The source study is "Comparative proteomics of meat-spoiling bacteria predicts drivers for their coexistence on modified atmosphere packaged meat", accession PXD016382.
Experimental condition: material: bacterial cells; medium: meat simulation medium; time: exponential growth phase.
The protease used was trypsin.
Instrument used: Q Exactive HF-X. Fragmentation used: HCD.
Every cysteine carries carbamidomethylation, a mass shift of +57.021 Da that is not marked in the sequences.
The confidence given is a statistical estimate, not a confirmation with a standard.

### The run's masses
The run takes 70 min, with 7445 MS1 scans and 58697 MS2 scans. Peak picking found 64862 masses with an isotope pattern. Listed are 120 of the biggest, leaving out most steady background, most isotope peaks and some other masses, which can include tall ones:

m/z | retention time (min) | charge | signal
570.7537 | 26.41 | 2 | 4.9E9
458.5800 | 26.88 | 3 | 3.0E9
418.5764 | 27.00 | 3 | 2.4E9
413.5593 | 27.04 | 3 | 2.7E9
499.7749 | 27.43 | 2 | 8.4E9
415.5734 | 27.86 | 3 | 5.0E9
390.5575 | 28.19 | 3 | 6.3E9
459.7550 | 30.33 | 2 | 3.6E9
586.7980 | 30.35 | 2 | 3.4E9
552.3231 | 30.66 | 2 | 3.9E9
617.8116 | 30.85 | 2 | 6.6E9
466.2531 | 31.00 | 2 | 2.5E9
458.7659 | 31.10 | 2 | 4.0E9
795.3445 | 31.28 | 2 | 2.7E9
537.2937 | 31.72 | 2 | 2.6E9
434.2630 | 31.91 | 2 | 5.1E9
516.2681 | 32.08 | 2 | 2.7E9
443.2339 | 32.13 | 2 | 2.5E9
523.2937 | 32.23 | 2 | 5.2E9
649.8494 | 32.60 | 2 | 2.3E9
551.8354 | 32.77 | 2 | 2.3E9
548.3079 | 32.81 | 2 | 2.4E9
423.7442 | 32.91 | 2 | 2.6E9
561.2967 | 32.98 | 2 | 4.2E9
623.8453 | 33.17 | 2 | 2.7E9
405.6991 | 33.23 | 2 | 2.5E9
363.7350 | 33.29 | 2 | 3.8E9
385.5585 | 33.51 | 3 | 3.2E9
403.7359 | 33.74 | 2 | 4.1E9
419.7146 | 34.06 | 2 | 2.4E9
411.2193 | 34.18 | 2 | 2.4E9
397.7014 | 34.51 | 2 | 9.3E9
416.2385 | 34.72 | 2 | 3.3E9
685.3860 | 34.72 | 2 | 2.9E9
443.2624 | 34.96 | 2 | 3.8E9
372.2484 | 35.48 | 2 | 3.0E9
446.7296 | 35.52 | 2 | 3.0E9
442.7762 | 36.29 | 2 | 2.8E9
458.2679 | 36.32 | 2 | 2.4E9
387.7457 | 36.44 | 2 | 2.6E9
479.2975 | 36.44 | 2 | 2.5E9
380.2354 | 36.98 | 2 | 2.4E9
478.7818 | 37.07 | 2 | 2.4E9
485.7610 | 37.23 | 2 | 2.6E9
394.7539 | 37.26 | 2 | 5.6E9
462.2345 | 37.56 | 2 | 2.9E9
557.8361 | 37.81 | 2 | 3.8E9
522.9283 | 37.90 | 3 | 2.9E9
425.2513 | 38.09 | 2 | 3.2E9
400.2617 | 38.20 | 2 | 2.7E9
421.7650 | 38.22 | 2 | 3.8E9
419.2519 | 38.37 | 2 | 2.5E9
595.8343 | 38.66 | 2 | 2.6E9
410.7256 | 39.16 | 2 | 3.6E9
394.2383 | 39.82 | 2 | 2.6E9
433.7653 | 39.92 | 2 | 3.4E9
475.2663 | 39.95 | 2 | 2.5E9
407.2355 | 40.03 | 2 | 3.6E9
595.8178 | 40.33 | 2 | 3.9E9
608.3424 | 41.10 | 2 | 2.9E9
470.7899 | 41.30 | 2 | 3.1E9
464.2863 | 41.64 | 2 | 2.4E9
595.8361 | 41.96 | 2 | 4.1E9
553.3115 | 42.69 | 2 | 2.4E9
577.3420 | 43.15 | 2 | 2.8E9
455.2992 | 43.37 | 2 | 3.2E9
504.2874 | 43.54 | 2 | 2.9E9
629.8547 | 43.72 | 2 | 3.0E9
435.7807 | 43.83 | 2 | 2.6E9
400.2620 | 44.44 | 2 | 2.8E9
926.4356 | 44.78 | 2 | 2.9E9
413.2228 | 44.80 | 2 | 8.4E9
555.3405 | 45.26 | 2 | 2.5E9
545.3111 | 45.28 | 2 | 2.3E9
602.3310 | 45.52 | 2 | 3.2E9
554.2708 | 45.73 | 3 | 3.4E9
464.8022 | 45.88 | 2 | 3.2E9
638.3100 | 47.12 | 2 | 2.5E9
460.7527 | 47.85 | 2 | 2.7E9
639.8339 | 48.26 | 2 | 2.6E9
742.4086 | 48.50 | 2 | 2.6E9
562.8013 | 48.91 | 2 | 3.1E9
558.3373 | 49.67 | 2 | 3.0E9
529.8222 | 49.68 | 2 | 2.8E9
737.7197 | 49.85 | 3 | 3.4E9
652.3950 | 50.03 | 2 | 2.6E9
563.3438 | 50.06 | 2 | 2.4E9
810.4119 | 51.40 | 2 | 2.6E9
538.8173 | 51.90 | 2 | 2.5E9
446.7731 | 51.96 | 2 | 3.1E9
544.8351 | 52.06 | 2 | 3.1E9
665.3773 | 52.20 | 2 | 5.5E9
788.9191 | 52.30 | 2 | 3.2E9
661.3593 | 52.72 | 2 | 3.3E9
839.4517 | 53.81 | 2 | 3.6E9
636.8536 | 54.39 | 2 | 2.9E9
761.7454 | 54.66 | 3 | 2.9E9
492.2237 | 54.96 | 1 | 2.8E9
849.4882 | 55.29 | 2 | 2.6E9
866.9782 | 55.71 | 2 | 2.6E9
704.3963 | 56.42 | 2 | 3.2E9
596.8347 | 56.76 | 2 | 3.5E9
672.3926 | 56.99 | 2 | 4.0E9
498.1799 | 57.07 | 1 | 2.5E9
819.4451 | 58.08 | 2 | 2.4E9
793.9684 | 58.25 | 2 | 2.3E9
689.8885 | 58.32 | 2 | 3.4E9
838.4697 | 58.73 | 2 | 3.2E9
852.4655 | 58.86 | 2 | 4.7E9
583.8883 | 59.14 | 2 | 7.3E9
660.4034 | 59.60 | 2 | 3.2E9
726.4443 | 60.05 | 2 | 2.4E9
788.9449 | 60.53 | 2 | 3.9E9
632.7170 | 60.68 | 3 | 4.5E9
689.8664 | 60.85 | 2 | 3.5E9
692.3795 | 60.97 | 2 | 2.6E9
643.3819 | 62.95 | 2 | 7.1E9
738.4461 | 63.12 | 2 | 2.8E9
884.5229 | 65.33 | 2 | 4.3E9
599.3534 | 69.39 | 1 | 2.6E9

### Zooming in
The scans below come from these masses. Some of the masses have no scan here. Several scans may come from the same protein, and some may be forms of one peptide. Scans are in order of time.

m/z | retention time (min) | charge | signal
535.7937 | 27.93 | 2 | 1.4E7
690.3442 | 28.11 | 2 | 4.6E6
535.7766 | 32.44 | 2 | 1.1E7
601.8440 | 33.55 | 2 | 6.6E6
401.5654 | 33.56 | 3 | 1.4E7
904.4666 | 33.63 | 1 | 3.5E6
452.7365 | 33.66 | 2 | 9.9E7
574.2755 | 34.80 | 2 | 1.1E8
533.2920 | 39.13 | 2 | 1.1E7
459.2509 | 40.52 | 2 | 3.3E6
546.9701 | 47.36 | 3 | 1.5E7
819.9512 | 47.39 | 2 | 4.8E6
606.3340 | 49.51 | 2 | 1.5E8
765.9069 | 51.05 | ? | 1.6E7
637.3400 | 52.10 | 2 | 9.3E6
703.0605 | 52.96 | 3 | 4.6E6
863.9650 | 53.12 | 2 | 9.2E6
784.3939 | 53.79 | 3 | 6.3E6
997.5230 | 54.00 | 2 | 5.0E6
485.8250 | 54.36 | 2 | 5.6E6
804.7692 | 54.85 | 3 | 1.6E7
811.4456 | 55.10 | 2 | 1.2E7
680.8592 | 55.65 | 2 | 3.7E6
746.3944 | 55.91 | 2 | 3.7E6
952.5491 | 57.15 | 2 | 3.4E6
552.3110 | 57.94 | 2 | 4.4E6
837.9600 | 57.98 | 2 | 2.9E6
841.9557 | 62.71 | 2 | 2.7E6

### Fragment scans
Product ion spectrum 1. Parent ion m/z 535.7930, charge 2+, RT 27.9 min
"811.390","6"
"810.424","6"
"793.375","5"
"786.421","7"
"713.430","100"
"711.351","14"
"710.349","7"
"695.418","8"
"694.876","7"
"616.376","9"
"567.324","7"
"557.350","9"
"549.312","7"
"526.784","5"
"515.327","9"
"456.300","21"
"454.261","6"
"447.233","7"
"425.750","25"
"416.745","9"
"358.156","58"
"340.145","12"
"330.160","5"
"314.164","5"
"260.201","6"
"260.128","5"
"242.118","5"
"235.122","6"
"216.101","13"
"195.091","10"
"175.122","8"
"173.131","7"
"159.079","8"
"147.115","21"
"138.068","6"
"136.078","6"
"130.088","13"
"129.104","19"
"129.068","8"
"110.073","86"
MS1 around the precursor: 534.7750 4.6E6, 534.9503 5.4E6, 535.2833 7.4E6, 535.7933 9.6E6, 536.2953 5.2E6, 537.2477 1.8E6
Ion assignments:
y1+ +K 147.115
y2+ +L 260.201
y5+ +GPT 515.327
y6+ +T 616.376
y7+ +P 713.430
y8++ +H 425.750
y9++ +G 454.261
b3+ +YGH 358.156
b8+ 811.390
y1-H2O+ 129.104
y1-NH3+ 130.088
y7-H2O+ 695.418
y8-H2O++ 416.745
b3-H2O+ 340.145
b8-H2O+ 793.375
a3+ 330.160
p-H2O++ 526.784
TG internal 159.079
GH internal 195.091
HP internal 235.122
PTGPTL internal 567.324
immonium H 110.073
immonium Y 136.078
Candidate: YGHPTGPTLK
Estimated confidence: 0.99
From: MBL fold metallo-hydrolase (CNY62_11615, A0A1D2LHJ4)

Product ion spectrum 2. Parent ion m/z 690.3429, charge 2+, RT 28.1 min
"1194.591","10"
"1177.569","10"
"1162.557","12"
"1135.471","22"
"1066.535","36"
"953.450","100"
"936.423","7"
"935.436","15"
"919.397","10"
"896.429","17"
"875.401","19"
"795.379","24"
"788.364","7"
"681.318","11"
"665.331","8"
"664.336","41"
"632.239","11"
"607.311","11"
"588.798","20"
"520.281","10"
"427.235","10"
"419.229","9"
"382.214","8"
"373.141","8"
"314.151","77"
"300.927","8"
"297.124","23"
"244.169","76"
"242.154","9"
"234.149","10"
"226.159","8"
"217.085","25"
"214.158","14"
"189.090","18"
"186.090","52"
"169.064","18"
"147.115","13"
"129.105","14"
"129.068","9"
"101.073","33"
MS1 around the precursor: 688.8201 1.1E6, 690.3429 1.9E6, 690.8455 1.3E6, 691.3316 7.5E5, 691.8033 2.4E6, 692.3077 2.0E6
Ion assignments:
y1+ +K 147.115
y2+ +S 234.149
y4+ +GQ 419.229
y5+ +T 520.281
y6+ +S 607.311
y7+ +G 664.336
y8+ +M 795.379
y9+ +T 896.429
y10+ +G 953.450
y11+ +I 1066.535
y12+ +Q 1194.591
b2+ +GQ 186.090
b3+ +Q 314.151
b4+ +I 427.235
y1-H2O+ 129.105
y10-H2O+ 935.436
y10-NH3+ 936.423
y12-NH3+ 1177.569
y12-H2O++ 588.798
b2-NH3+ 169.064
b3-NH3+ 297.124
ST internal 189.090
QI-CO internal 214.158
QI internal 242.154
immonium Q 101.073
Candidate: GQQIGTMGSTGQSK
Estimated confidence: 0.99
From: Peptidase M23 domain-containing protein (CNY62_01460, A0A1D2L760)

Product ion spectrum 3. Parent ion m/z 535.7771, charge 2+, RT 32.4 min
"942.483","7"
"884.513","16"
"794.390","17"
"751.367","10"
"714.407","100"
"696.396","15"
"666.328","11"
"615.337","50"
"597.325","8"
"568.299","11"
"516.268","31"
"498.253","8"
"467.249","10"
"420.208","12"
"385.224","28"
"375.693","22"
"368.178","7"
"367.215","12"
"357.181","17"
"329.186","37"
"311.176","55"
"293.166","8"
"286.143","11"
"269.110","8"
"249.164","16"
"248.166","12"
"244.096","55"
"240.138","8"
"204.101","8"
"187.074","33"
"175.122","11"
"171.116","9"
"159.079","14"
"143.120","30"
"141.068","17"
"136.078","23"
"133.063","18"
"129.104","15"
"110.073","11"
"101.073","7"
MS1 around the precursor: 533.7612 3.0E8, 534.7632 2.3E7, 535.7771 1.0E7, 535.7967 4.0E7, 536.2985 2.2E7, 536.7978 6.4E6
Ion assignments:
y1+ +R 175.122
y5+ 666.328
y6+ +Q 794.390
a2+ 249.164
immonium Y 136.078
Candidate: LYQNDVYR
Estimated confidence: 0.90
From: Insulinase family protein (BTBSAS_30147, A0A1D2LKA1)

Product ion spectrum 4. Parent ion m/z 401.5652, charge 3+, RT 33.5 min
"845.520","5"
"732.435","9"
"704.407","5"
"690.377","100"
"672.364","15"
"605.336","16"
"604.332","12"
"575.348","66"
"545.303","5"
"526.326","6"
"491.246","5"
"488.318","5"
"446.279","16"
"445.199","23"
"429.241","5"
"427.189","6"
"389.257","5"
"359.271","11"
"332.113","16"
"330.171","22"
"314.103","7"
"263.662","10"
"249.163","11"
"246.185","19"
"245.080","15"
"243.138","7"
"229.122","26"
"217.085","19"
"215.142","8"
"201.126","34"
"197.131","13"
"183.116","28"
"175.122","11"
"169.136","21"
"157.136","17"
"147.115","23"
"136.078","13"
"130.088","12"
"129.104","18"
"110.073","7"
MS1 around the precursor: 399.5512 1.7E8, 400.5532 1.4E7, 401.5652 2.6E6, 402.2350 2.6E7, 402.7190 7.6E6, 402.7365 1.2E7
Ion assignments:
y1+ +K 147.115
y6+ 732.435
y7+ +L 845.520
y9++ +DE 545.303
b2+ +ID 229.122
y1-H2O+ 129.104
y1-NH3+ 130.088
a2+ 201.126
a3+ 330.171
Candidate: IDELNTELKK
Estimated confidence: 0.99
From: Serine acetyltransferase (cysE, A0A1D2KCX0)

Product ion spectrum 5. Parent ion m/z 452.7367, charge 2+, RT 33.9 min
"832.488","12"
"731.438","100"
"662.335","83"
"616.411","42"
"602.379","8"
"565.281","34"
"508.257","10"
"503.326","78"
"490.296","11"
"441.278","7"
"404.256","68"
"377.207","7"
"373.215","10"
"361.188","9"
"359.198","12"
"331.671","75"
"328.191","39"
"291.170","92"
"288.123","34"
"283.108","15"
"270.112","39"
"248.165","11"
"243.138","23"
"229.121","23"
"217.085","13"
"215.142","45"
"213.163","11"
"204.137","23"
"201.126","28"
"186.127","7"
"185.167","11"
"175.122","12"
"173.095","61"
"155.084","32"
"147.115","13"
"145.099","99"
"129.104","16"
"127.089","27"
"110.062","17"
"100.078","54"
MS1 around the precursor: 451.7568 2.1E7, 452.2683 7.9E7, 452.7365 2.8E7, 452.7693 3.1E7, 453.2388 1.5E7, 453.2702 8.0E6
Ion assignments:
y1+ +R 175.122
y3+ +GE 361.188
y4+ +F 508.257
y5+ +G 565.281
y6+ +P 662.335
y6++ 331.671
b2+ +IE 243.138
a2+ 215.142
Candidate: IEPGFGER
Estimated confidence: 0.99
From: Heme-degrading monooxygenase IsdG (BTBSAS_40094, A0A1D2LU95)
Likely interfering peptide: ATDIVISGK (2+), giving y1+ 147.115, b2+ 173.095, y2+ 204.137, b3+ 288.123, y3+ 291.170, y4+ 404.256, y5+ 503.326, y6+ 616.411, y7+ 731.438, y8+ 832.488

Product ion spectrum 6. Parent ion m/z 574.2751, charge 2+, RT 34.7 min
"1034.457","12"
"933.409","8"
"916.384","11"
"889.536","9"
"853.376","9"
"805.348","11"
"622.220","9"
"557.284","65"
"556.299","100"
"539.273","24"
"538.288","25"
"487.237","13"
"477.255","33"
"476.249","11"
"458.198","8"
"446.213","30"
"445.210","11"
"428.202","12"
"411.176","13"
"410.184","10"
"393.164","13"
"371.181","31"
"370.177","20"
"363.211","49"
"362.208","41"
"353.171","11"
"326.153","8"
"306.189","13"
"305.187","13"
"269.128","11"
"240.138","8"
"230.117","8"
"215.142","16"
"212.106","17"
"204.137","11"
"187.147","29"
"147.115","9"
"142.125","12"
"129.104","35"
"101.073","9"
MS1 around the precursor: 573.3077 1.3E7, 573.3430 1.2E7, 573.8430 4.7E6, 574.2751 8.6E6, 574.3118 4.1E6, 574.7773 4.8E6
Ion assignments:
y6+ 805.348
y7+ +Q 933.409
y8+ +T 1034.457
b2+ +IT 215.142
b7+ 853.376
y7-NH3+ 916.384
y7-H2O++ 458.198
a2+ 187.147
immonium Q 101.073
Candidate: ITQEDEHIY
Estimated confidence: 0.90
From: Cytochrome bb' ubiquinol oxidase (Subunit II) (cydB, A0A1D2L6P2)

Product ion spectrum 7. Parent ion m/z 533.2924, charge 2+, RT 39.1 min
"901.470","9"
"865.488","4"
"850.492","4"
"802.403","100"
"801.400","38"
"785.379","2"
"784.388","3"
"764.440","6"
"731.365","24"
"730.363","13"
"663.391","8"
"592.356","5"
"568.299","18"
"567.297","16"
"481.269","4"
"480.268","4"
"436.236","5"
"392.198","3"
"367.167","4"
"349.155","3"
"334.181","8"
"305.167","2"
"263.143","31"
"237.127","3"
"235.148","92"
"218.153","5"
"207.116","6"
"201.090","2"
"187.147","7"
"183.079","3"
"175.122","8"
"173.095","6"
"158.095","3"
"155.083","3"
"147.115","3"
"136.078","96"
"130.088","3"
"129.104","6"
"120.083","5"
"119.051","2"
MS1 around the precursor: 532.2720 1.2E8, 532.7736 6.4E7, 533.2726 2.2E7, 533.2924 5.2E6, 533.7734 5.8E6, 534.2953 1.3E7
Ion assignments:
y1+ +K 147.115
y2+ +A 218.153
y5+ +NFL 592.356
y6+ +A 663.391
y7+ +T 764.440
y8+ +T 865.488
b2+ +EA 201.090
y1-H2O+ 129.104
y1-NH3+ 130.088
b2-H2O+ 183.079
a2+ 173.095
immonium F 120.083
Candidate: EATTANFLAK
Estimated confidence: 0.90
From: MBL fold metallo-hydrolase (CNY62_11615, A0A1D2LHJ4)
Likely interfering peptide: YVAYSASFR (2+), giving y1+ 175.122, b2+ 263.143, b3+ 334.181, y5+ 567.297, y6+ 730.363, y7+ 801.400

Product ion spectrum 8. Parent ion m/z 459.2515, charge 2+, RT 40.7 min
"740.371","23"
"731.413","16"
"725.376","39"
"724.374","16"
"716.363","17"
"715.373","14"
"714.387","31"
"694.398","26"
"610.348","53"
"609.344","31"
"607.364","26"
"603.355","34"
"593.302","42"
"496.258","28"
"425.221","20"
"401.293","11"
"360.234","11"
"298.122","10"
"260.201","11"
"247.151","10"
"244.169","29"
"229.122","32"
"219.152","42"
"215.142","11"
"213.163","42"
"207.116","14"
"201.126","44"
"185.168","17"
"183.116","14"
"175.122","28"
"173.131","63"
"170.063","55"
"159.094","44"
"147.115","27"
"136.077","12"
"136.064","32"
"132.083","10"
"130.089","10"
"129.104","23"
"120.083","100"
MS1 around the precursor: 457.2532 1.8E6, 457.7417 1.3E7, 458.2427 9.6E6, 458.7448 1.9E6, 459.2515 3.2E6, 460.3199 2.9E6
Ion assignments:
y1+ +R 175.122
y3+ +II 401.293
y5+ +SD 603.355
y6+ +Q 731.413
y6-NH3+ 714.387
b2-NH3+ 298.122
b6-H2O+ 725.376
immonium W 159.094
Candidate: WQSDIIR
Estimated confidence: 0.98
From: Peptidase M23 domain-containing protein (CNY62_01460, A0A1D2L760)

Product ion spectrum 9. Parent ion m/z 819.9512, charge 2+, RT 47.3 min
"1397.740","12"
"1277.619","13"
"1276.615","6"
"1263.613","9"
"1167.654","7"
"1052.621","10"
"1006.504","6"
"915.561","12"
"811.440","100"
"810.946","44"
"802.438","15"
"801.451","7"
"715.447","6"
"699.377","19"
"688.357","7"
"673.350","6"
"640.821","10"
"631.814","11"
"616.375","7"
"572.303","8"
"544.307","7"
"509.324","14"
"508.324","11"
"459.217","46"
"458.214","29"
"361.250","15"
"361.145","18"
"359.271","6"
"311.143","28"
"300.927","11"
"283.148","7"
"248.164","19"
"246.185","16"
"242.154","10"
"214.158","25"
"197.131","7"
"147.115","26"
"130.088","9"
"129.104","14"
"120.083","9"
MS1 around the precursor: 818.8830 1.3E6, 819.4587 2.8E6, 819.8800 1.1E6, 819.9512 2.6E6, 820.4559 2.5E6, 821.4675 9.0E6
Ion assignments:
y1+ +K 147.115
y2+ +V 246.185
y3+ +L 359.271
y5+ +QE 616.375
y6+ +V 715.447
y8+ +SL 915.561
y9+ +H 1052.621
y10+ +D 1167.654
y12+ +TE 1397.740
y12++ 699.377
b2+ +QI 242.154
b11++ 640.821
y1-H2O+ 129.104
y1-NH3+ 130.088
b9-NH3+ 1006.504
b11-NH3+ 1263.613
b11-H2O++ 631.814
b12-H2O++ 688.357
a2+ 214.158
p-H2O++ 810.946
p-NH3++ 811.440
ITED internal 459.217
Candidate: QITEDHSLVQELVK
Estimated confidence: 0.99
From: Serine/threonine phosphatase stp (prpC, A0A1D2L429)

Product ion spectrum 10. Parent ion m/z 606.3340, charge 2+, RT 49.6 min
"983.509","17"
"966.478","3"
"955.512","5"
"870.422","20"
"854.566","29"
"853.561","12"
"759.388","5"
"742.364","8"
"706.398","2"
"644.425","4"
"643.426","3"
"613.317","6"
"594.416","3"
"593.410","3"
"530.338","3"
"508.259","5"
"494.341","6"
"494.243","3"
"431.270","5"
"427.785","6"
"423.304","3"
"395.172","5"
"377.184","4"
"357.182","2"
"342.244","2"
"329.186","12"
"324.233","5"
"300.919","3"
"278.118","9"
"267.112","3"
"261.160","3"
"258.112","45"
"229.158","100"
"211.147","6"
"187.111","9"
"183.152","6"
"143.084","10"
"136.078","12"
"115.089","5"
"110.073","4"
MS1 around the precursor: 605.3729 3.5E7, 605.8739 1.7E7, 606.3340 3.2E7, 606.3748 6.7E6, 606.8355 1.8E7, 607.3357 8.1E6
Ion assignments:
y2+ +PL 229.158
y3+ +L 342.244
b2+ +YN 278.118
b3+ +V 377.184
b5+ +VH 613.317
b6+ +E 742.364
b7+ +Q 870.422
b8+ +L 983.509
y2-H2O+ 211.147
y3-H2O+ 324.233
b8-NH3+ 966.478
a8+ 955.512
HE internal 267.112
HEQ internal 395.172
VHEQ internal 494.243
HEQL internal 508.259
immonium H 110.073
immonium Y 136.078
Candidate: YNVVHEQLPL
Estimated confidence: 0.99
From: Heme-degrading monooxygenase IsdG (BTBSAS_40094, A0A1D2LU95)
Likely interfering peptide: AADVPIIVAVNK (2+), giving b2+ 143.084, b3+ 258.112, y2+ 261.160, b4+ 357.182, y4+ 431.270, y5+ 530.338, y6+ 643.426, y8+ 853.561

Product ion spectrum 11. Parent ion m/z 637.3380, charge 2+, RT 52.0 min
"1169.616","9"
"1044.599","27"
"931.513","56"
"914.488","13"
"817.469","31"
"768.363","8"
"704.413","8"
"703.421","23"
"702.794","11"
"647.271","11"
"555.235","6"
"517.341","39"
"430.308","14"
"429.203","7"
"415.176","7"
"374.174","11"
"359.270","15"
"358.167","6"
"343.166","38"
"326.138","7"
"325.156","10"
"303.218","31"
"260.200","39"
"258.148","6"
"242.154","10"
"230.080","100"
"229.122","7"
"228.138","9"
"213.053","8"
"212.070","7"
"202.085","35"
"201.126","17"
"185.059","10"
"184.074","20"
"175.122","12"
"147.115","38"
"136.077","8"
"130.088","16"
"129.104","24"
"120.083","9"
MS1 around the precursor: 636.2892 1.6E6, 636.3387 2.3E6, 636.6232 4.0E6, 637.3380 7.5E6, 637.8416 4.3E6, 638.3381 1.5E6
Ion assignments:
y1+ +K 147.115
y2+ +L 260.200
y3+ +V 359.270
y4+ +A 430.308
y5+ +S 517.341
y6+ +W 703.421
y7+ +N 817.469
y8+ +N 931.513
y9+ +L 1044.599
b2+ +ND 230.080
b3+ +L 343.166
y1-H2O+ 129.104
y1-NH3+ 130.088
y8-NH3+ 914.488
b2-H2O+ 212.070
b2-NH3+ 213.053
b3-H2O+ 325.156
b3-NH3+ 326.138
a2+ 202.085
DL-CO internal 201.126
LN internal 228.138
DL internal 229.122
SAV internal 258.148
NNW internal 415.176
Candidate: NDLNNWSAVLK
Estimated confidence: 0.99
From: MBL fold metallo-hydrolase (CNY62_11615, A0A1D2LHJ4)

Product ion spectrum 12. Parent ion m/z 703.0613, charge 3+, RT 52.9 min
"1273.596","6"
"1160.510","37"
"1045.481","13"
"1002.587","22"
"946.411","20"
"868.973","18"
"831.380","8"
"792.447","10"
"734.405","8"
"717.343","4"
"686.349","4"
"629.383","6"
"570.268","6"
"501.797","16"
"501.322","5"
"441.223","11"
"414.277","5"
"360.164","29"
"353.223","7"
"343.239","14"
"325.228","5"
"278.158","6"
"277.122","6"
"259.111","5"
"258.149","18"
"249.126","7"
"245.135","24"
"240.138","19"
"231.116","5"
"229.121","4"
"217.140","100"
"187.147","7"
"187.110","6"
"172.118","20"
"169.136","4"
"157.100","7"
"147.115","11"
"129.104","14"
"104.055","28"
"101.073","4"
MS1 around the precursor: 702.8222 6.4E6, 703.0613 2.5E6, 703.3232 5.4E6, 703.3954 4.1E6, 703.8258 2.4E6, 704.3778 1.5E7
Ion assignments:
y1+ +K 147.115
y3+ +PV 343.239
y4+ +A 414.277
y13++ 734.405
y16++ +PTA 868.973
b2+ +GV 157.100
b3+ +T 258.149
y3-H2O+ 325.228
b3-H2O+ 240.138
b4-H2O+ 353.223
a2+ 129.104
immonium M 104.055
Candidate: GVTIPTAPHNVNMTFIAPVK
Estimated confidence: 0.90
From: MBL fold metallo-hydrolase (CNY62_11615, A0A1D2LHJ4)

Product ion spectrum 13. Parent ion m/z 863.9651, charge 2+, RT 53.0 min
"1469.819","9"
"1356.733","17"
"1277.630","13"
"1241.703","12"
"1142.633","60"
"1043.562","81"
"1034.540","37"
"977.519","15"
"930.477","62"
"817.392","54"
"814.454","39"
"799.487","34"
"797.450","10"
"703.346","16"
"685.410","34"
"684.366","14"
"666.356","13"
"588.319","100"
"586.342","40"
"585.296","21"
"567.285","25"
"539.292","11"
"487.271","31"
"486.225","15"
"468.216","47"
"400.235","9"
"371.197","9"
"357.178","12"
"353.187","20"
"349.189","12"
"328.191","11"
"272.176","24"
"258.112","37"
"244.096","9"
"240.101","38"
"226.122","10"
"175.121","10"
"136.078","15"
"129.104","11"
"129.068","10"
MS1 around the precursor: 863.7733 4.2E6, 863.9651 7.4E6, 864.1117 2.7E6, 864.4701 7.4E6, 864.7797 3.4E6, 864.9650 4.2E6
Ion assignments:
y1+ +R 175.121
y3+ +SS 349.189
y6+ +PAA 588.319
y7+ +D 703.346
y8+ +N 817.392
y9+ +L 930.477
y10+ +L 1043.562
y11+ +V 1142.633
y12+ +V 1241.703
y13+ +D 1356.733
y14+ +L 1469.819
b2+ +EQ 258.112
b3+ +L 371.197
b4+ +D 486.225
b5+ +V 585.296
b6+ +V 684.366
b7+ +L 797.450
b2-H2O+ 240.101
b3-H2O+ 353.187
b4-H2O+ 468.216
b5-H2O+ 567.285
b6-H2O+ 666.356
LDV internal 328.191
Candidate: EQLDVVLLNDPAASSR
Estimated confidence: 0.99
From: Serine acetyltransferase (cysE, A0A1D2KCX0)

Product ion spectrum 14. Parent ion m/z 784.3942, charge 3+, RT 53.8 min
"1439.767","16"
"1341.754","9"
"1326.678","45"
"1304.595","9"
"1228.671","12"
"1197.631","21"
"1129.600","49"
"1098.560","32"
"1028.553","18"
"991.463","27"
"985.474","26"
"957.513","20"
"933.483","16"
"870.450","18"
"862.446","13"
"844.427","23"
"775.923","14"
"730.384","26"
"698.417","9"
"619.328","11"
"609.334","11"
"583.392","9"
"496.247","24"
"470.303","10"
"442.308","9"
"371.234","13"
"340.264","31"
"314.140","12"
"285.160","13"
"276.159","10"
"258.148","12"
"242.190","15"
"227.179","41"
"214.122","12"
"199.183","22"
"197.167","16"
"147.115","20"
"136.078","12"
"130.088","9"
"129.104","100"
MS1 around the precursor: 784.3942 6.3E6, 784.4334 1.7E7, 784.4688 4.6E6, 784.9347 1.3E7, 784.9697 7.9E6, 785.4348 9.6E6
Ion assignments:
y1+ +K 147.115
y7+ 862.446
y8+ +A 933.483
b5+ 619.328
b8+ +QED 991.463
b11+ +PTD 1304.595
y1-H2O+ 129.104
y1-NH3+ 130.088
y2-NH3+ 258.148
y3-NH3+ 371.234
y4-NH3+ 470.303
y9-H2O+ 1028.553
DPT internal 314.140
Candidate: RFDSIQEDPTDIAMEDVLQK with an M+1 precursor
Estimated confidence: 0.90
From: Insulinase family protein (BTBSAS_30147, A0A1D2LKA1)

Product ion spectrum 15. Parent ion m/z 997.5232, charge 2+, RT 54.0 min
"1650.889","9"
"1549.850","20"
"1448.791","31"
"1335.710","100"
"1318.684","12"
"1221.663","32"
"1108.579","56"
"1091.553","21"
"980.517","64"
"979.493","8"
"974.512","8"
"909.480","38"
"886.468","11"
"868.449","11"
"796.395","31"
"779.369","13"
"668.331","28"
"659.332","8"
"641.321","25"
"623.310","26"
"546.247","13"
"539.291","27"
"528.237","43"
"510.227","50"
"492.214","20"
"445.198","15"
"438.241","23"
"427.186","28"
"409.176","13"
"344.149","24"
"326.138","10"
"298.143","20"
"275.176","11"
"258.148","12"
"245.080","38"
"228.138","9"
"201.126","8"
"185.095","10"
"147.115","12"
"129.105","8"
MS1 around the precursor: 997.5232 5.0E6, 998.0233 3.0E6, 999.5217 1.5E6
Ion assignments:
y1+ +K 147.115
y2+ +Q 275.176
y3+ +Y 438.241
y4+ +T 539.291
y5+ +E 668.331
y6+ +Q 796.395
y7+ +L 909.480
y8+ +A 980.517
y9+ +Q 1108.579
y10+ +L 1221.663
y11+ +N 1335.710
y12+ +I 1448.791
y13+ +T 1549.850
y14+ +T 1650.889
b2+ +ED 245.080
b3+ +V 344.149
b4+ +T 445.198
b5+ +T 546.247
b6+ +I 659.332
b8+ +NL 886.468
y1-H2O+ 129.105
y2-NH3+ 258.148
y6-NH3+ 779.369
y9-NH3+ 1091.553
y11-NH3+ 1318.684
b3-H2O+ 326.138
b4-H2O+ 427.186
b5-H2O+ 528.237
b6-H2O+ 641.321
b8-H2O+ 868.449
VT internal 201.126
IN internal 228.138
Candidate: EDVTTINLQALQETYQK
Estimated confidence: 0.99
From: Insulinase family protein (BTBSAS_30147, A0A1D2LKA1)

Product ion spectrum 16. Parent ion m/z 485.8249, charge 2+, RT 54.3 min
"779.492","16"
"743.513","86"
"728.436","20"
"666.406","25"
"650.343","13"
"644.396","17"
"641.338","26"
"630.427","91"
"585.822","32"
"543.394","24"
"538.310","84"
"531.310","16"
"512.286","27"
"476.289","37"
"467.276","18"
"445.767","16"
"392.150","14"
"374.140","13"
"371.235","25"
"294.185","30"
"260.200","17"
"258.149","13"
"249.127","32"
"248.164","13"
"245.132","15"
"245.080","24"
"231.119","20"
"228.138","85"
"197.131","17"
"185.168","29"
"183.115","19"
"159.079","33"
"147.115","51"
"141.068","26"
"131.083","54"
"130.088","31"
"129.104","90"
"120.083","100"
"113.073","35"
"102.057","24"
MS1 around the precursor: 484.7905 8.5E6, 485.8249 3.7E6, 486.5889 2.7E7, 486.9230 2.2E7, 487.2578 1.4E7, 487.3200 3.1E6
Ion assignments:
y1+ +K 147.115
y2+ +I 260.200
y5+ +GIL 543.394
y6+ +S 630.427
y7+ +L 743.513
b3+ +AGV 228.138
y1-H2O+ 129.104
y1-NH3+ 130.088
LSG internal 258.149
LSGI internal 371.235
Candidate: AGVLSGILIK
Estimated confidence: 0.99
From: Peptidase M23 domain-containing protein (CNY62_01460, A0A1D2L760)

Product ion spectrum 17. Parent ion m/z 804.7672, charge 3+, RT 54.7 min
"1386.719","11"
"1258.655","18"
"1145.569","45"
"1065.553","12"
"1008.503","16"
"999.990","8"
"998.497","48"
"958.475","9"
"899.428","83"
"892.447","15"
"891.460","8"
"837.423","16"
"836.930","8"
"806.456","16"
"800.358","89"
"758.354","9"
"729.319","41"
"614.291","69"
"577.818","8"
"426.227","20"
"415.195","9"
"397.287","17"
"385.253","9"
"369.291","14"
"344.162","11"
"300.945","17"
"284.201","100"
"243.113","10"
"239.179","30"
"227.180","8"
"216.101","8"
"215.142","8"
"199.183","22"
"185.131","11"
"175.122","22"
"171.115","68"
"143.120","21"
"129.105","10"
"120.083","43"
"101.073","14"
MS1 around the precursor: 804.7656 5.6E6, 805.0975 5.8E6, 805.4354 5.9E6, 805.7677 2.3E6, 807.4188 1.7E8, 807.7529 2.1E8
Ion assignments:
y1+ +R 175.122
y4+ +GGH 426.227
y6+ +GM 614.291
y7+ +D 729.319
y8+ +A 800.358
y9+ +V 899.428
y10+ +V 998.497
y11+ +F 1145.569
y12+ +L 1258.655
y13+ +Q 1386.719
y16++ +TGQ 836.930
y19++ +TNQ 1008.503
b2+ +VA 171.115
b3+ +I 284.201
b4+ +I 397.287
y17-NH3++ 892.447
y19-NH3++ 999.990
a2+ 143.120
a4+ 369.291
AI internal 185.131
II-CO internal 199.183
IT internal 215.142
TN internal 216.101
II internal 227.180
NQ internal 243.113
TNQ internal 344.162
immonium Q 101.073
immonium F 120.083
Candidate: VAIITNQTGQQLFVVADGMGGHR
Estimated confidence: 0.99
From: Serine/threonine phosphatase stp (prpC, A0A1D2L429)

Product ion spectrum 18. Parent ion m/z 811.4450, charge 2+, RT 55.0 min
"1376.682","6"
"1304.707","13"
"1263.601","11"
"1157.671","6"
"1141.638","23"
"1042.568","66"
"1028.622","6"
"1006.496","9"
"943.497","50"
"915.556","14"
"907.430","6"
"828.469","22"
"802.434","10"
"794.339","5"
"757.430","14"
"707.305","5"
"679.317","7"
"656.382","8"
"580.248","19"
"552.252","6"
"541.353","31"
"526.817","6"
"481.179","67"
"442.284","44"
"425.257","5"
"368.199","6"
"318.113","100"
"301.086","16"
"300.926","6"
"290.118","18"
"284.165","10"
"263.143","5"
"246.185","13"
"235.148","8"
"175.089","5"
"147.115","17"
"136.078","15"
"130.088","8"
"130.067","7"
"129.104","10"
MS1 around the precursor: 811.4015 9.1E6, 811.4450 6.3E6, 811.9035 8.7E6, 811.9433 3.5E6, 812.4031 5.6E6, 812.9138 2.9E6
Relative to scan 9, the neutral mass is about 17.01 Da lighter. The peaks in common include that scan's y1+, y2+ and y8+.
Ion assignments:
y1+ +K 147.115
y2+ +V 246.185
y8+ 915.556
y9++ +H 526.817
b6+ 707.305
b7+ +S 794.339
b8+ +L 907.430
b9+ +V 1006.496
b11+ +QE 1263.601
b12+ +L 1376.682
y1-H2O+ 129.104
y1-NH3+ 130.088
a6+ 679.317
p-H2O++ 802.434
Candidate: [-17.0265]-QITEDHSLVQELVK
Estimated confidence: 0.90
From: Serine/threonine phosphatase stp (prpC, A0A1D2L429)

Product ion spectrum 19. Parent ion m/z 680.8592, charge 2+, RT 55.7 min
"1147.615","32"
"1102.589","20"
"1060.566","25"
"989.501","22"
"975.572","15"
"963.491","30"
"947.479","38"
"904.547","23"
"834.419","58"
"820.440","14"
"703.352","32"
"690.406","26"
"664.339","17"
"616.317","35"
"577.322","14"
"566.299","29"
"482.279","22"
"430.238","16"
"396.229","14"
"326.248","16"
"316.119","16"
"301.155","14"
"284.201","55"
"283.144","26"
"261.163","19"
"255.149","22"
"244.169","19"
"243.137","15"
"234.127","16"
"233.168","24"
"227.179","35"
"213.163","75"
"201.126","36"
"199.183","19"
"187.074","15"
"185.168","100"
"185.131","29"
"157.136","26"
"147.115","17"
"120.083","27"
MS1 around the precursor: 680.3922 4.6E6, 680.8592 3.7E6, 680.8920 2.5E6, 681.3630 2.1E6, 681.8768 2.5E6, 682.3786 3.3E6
Ion assignments:
y1+ +K 147.115
y5+ 616.317
y6+ +S 703.352
y8+ +LM 947.479
y9+ +L 1060.566
b4+ 301.155
y2-NH3+ 201.126
b4-H2O+ 283.144
b5-H2O+ 396.229
VLL internal 326.248
Candidate: GGSVLLMSPWDAK
Estimated confidence: 0.90
From: Peptidase M23 domain-containing protein (CNY62_01460, A0A1D2L760)

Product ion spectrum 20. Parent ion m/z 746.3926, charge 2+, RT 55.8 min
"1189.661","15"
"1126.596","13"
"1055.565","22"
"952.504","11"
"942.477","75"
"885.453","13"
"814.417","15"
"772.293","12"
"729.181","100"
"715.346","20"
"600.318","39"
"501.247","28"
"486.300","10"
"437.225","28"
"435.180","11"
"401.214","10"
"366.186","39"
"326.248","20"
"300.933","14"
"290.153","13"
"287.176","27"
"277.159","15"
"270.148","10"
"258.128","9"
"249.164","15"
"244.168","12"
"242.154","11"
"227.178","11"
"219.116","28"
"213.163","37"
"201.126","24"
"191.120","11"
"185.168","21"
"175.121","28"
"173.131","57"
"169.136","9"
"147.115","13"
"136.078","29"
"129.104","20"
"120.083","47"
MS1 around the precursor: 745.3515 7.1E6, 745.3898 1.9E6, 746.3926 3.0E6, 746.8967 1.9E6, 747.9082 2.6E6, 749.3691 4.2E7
Ion assignments:
y1+ +R 175.121
y2+ +D 290.153
y4+ +PN 501.247
y5+ +V 600.318
y6+ +D 715.346
y7+ +V 814.417
y8+ +A 885.453
y9+ +G 942.477
y10+ +I 1055.565
y11+ +A 1126.596
b2+ +FA 219.116
b3+ +F 366.186
b4+ +A 437.225
a2+ 191.120
AIG internal 242.154
immonium F 120.083
Candidate: FAFAIGAVDVPNDR
Estimated confidence: 0.99
From: UDP-N-acetylglucosamine:undecaprenyl-P N-acetylglucosaminyl-1-P transferase (tagO, A0A1D2LBQ1)

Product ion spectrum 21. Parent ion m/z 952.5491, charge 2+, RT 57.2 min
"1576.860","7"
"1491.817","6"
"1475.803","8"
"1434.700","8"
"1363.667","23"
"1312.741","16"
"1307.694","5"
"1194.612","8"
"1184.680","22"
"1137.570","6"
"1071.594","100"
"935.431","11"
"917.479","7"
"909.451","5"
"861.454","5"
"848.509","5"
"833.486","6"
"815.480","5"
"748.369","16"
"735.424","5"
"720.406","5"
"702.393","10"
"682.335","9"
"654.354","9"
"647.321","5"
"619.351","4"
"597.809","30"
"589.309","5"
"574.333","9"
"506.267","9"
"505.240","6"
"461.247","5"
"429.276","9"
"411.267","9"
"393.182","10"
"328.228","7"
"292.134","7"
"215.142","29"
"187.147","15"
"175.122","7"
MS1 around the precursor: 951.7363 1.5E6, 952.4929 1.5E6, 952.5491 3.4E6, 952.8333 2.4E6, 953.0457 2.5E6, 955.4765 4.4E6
Ion assignments:
y1+ +R 175.122
y5+ 647.321
y6+ +T 748.369
y7+ +I 861.454
y9+ +PL 1071.594
y10+ +L 1184.680
y11+ +Q 1312.741
y12+ +Y 1475.803
y13+ +T 1576.860
b2+ +TI 215.142
b3+ +I 328.228
b4+ +T 429.276
b6+ +YQ 720.406
b7+ +L 833.486
b4-H2O+ 411.267
b5-H2O+ 574.333
b6-H2O+ 702.393
b7-H2O+ 815.480
a2+ 187.147
YQ internal 292.134
TYQ internal 393.182
ITYQ internal 506.267
Candidate: TIITYQLPLITSQQER
Estimated confidence: 0.90
From: Insulinase family protein (BTBSAS_30147, A0A1D2LKA1)

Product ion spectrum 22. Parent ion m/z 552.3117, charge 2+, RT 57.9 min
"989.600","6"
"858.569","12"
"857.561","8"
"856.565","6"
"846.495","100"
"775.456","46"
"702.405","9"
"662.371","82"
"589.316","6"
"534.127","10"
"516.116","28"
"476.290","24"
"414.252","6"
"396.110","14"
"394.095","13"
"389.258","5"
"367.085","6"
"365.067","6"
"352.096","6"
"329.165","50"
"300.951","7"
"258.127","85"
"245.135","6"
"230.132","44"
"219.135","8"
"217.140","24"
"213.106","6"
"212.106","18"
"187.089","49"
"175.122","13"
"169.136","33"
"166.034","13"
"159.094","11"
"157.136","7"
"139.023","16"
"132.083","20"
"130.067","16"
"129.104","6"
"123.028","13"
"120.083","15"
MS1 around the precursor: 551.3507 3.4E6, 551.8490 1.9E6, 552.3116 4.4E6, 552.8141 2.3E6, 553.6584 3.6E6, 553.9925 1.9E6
Ion assignments:
y1+ +R 175.122
y3+ +TL 389.258
y4+ +S 476.290
y5+ +W 662.371
y6+ +I 775.456
y7+ +A 846.495
b2+ +AW 258.127
b3+ +A 329.165
a2+ 230.132
immonium W 159.094
Candidate: AWAIWSTLR
Estimated confidence: 0.99
From: Peptidase M23 domain-containing protein (CNY62_01460, A0A1D2L760)

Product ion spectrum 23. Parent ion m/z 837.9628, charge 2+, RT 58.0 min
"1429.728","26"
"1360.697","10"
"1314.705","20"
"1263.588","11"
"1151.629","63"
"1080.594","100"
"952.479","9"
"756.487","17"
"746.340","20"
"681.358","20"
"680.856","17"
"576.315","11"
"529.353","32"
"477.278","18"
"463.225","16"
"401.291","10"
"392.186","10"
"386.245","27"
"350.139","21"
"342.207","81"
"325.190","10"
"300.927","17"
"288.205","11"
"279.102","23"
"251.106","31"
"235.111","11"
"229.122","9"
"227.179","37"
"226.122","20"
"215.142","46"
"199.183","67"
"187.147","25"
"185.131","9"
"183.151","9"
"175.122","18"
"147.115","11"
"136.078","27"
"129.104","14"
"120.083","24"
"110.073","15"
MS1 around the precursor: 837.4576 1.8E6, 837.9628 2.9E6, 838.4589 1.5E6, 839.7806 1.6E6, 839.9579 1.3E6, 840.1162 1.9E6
Ion assignments: no ion series assigned
Candidate: no reliable match

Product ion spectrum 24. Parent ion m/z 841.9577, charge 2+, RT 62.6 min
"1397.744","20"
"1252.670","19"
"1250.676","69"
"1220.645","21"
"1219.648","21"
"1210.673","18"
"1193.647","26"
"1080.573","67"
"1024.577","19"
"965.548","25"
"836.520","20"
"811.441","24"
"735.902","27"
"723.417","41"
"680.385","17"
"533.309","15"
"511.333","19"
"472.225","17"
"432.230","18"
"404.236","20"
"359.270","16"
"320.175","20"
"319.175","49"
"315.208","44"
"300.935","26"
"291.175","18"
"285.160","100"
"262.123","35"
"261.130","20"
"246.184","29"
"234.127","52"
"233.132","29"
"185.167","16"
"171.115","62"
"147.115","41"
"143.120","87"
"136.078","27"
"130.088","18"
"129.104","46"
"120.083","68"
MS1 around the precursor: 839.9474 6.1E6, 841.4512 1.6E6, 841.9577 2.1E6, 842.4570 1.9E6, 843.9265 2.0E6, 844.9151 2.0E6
Ion assignments:
y1+ +K 147.115
y2+ +V 246.184
y3+ +I 359.270
y6+ +SNY 723.417
y8+ +EL 965.548
y9+ +D 1080.573
y10+ +L 1193.647
y11+ +G 1250.676
y12+ +F 1397.744
b2+ +GI 171.115
b3+ +N 285.160
b4+ +F 432.230
y1-H2O+ 129.104
y1-NH3+ 130.088
b5-NH3+ 472.225
a2+ 143.120
a4+ 404.236
NF-CO internal 234.127
NF internal 262.123
immonium F 120.083
immonium Y 136.078
Candidate: GINFGLDELSNYIVK with an M+1 precursor
Estimated confidence: 0.99
From: Peptidase M23 domain-containing protein (CNY62_01460, A0A1D2L760)

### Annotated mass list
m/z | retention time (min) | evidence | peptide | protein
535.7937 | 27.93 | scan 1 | YGHPTGPTLK | MBL fold metallo-hydrolase (A0A1D2LHJ4)
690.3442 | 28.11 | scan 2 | GQQIGTMGSTGQSK | Peptidase M23 domain-containing protein (A0A1D2L760)
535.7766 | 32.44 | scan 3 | LYQNDVYR | Insulinase family protein (A0A1D2LKA1)
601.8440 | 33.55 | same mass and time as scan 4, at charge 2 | IDELNTELKK | cysE
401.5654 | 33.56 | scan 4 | IDELNTELKK | cysE
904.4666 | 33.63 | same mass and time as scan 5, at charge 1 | IEPGFGER | Heme-degrading monooxygenase IsdG (A0A1D2LU95)
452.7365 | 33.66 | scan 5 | IEPGFGER | Heme-degrading monooxygenase IsdG (A0A1D2LU95)
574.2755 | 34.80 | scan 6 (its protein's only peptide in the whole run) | ITQEDEHIY | cydB (rests on one peptide)
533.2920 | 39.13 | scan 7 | EATTANFLAK | MBL fold metallo-hydrolase (A0A1D2LHJ4)
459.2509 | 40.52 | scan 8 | WQSDIIR | Peptidase M23 domain-containing protein (A0A1D2L760)
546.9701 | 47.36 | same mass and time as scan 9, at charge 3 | QITEDHSLVQELVK | prpC
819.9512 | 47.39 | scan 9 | QITEDHSLVQELVK | prpC
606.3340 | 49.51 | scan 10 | YNVVHEQLPL | Heme-degrading monooxygenase IsdG (A0A1D2LU95)
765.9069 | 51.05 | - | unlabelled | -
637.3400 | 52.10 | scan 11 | NDLNNWSAVLK | MBL fold metallo-hydrolase (A0A1D2LHJ4)
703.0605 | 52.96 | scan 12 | GVTIPTAPHNVNMTFIAPVK | MBL fold metallo-hydrolase (A0A1D2LHJ4)
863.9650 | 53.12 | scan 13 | EQLDVVLLNDPAASSR | cysE
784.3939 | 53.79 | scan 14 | RFDSIQEDPTDIAMEDVLQK with an M+1 precursor | Insulinase family protein (A0A1D2LKA1)
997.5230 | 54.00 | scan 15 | EDVTTINLQALQETYQK | Insulinase family protein (A0A1D2LKA1)
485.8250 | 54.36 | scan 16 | AGVLSGILIK | Peptidase M23 domain-containing protein (A0A1D2L760)
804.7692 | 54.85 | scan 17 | VAIITNQTGQQLFVVADGMGGHR | prpC
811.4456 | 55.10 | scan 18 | [-17.0265]-QITEDHSLVQELVK | prpC
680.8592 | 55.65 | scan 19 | GGSVLLMSPWDAK | Peptidase M23 domain-containing protein (A0A1D2L760)
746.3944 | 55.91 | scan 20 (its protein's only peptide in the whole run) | FAFAIGAVDVPNDR | tagO (rests on one peptide)
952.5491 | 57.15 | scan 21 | TIITYQLPLITSQQER | Insulinase family protein (A0A1D2LKA1)
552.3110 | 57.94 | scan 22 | AWAIWSTLR | Peptidase M23 domain-containing protein (A0A1D2L760)
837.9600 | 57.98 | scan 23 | unlabelled | -
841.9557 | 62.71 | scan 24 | GINFGLDELSNYIVK with an M+1 precursor | Peptidase M23 domain-containing protein (A0A1D2L760)

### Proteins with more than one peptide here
- Scans 1, 7, 11 and 12: 4 peptides of MBL fold metallo-hydrolase (CNY62_11615, A0A1D2LHJ4). These scans cover residues 136-155, 160-170, 213-222 and 238-247 of its 279 residues.
- Scans 2, 8, 16, 19, 22 and 24: 6 peptides of Peptidase M23 domain-containing protein (CNY62_01460, A0A1D2L760). These scans cover residues 86-100, 384-390, 394-406, 467-476, 620-628 and 875-888 of its 916 residues.
- Scans 3, 14, 15 and 21: 4 peptides of Insulinase family protein (BTBSAS_30147, A0A1D2LKA1). These scans cover residues 145-172, 180-196 and 258-273 of its 429 residues.
- Scans 4 and 13: 2 peptides of Serine acetyltransferase (cysE, A0A1D2KCX0). These scans cover residues 7-22 and 188-197 of its 212 residues.
- Scans 5 and 10: 2 peptides of Heme-degrading monooxygenase IsdG (BTBSAS_40094, A0A1D2LU95). These scans cover residues 10-17 and 103-112 of its 112 residues.
- Scans 9, 17 and 18: 2 peptides of Serine/threonine phosphatase stp (prpC, A0A1D2L429). These scans cover residues 20-42 and 134-147 of its 250 residues.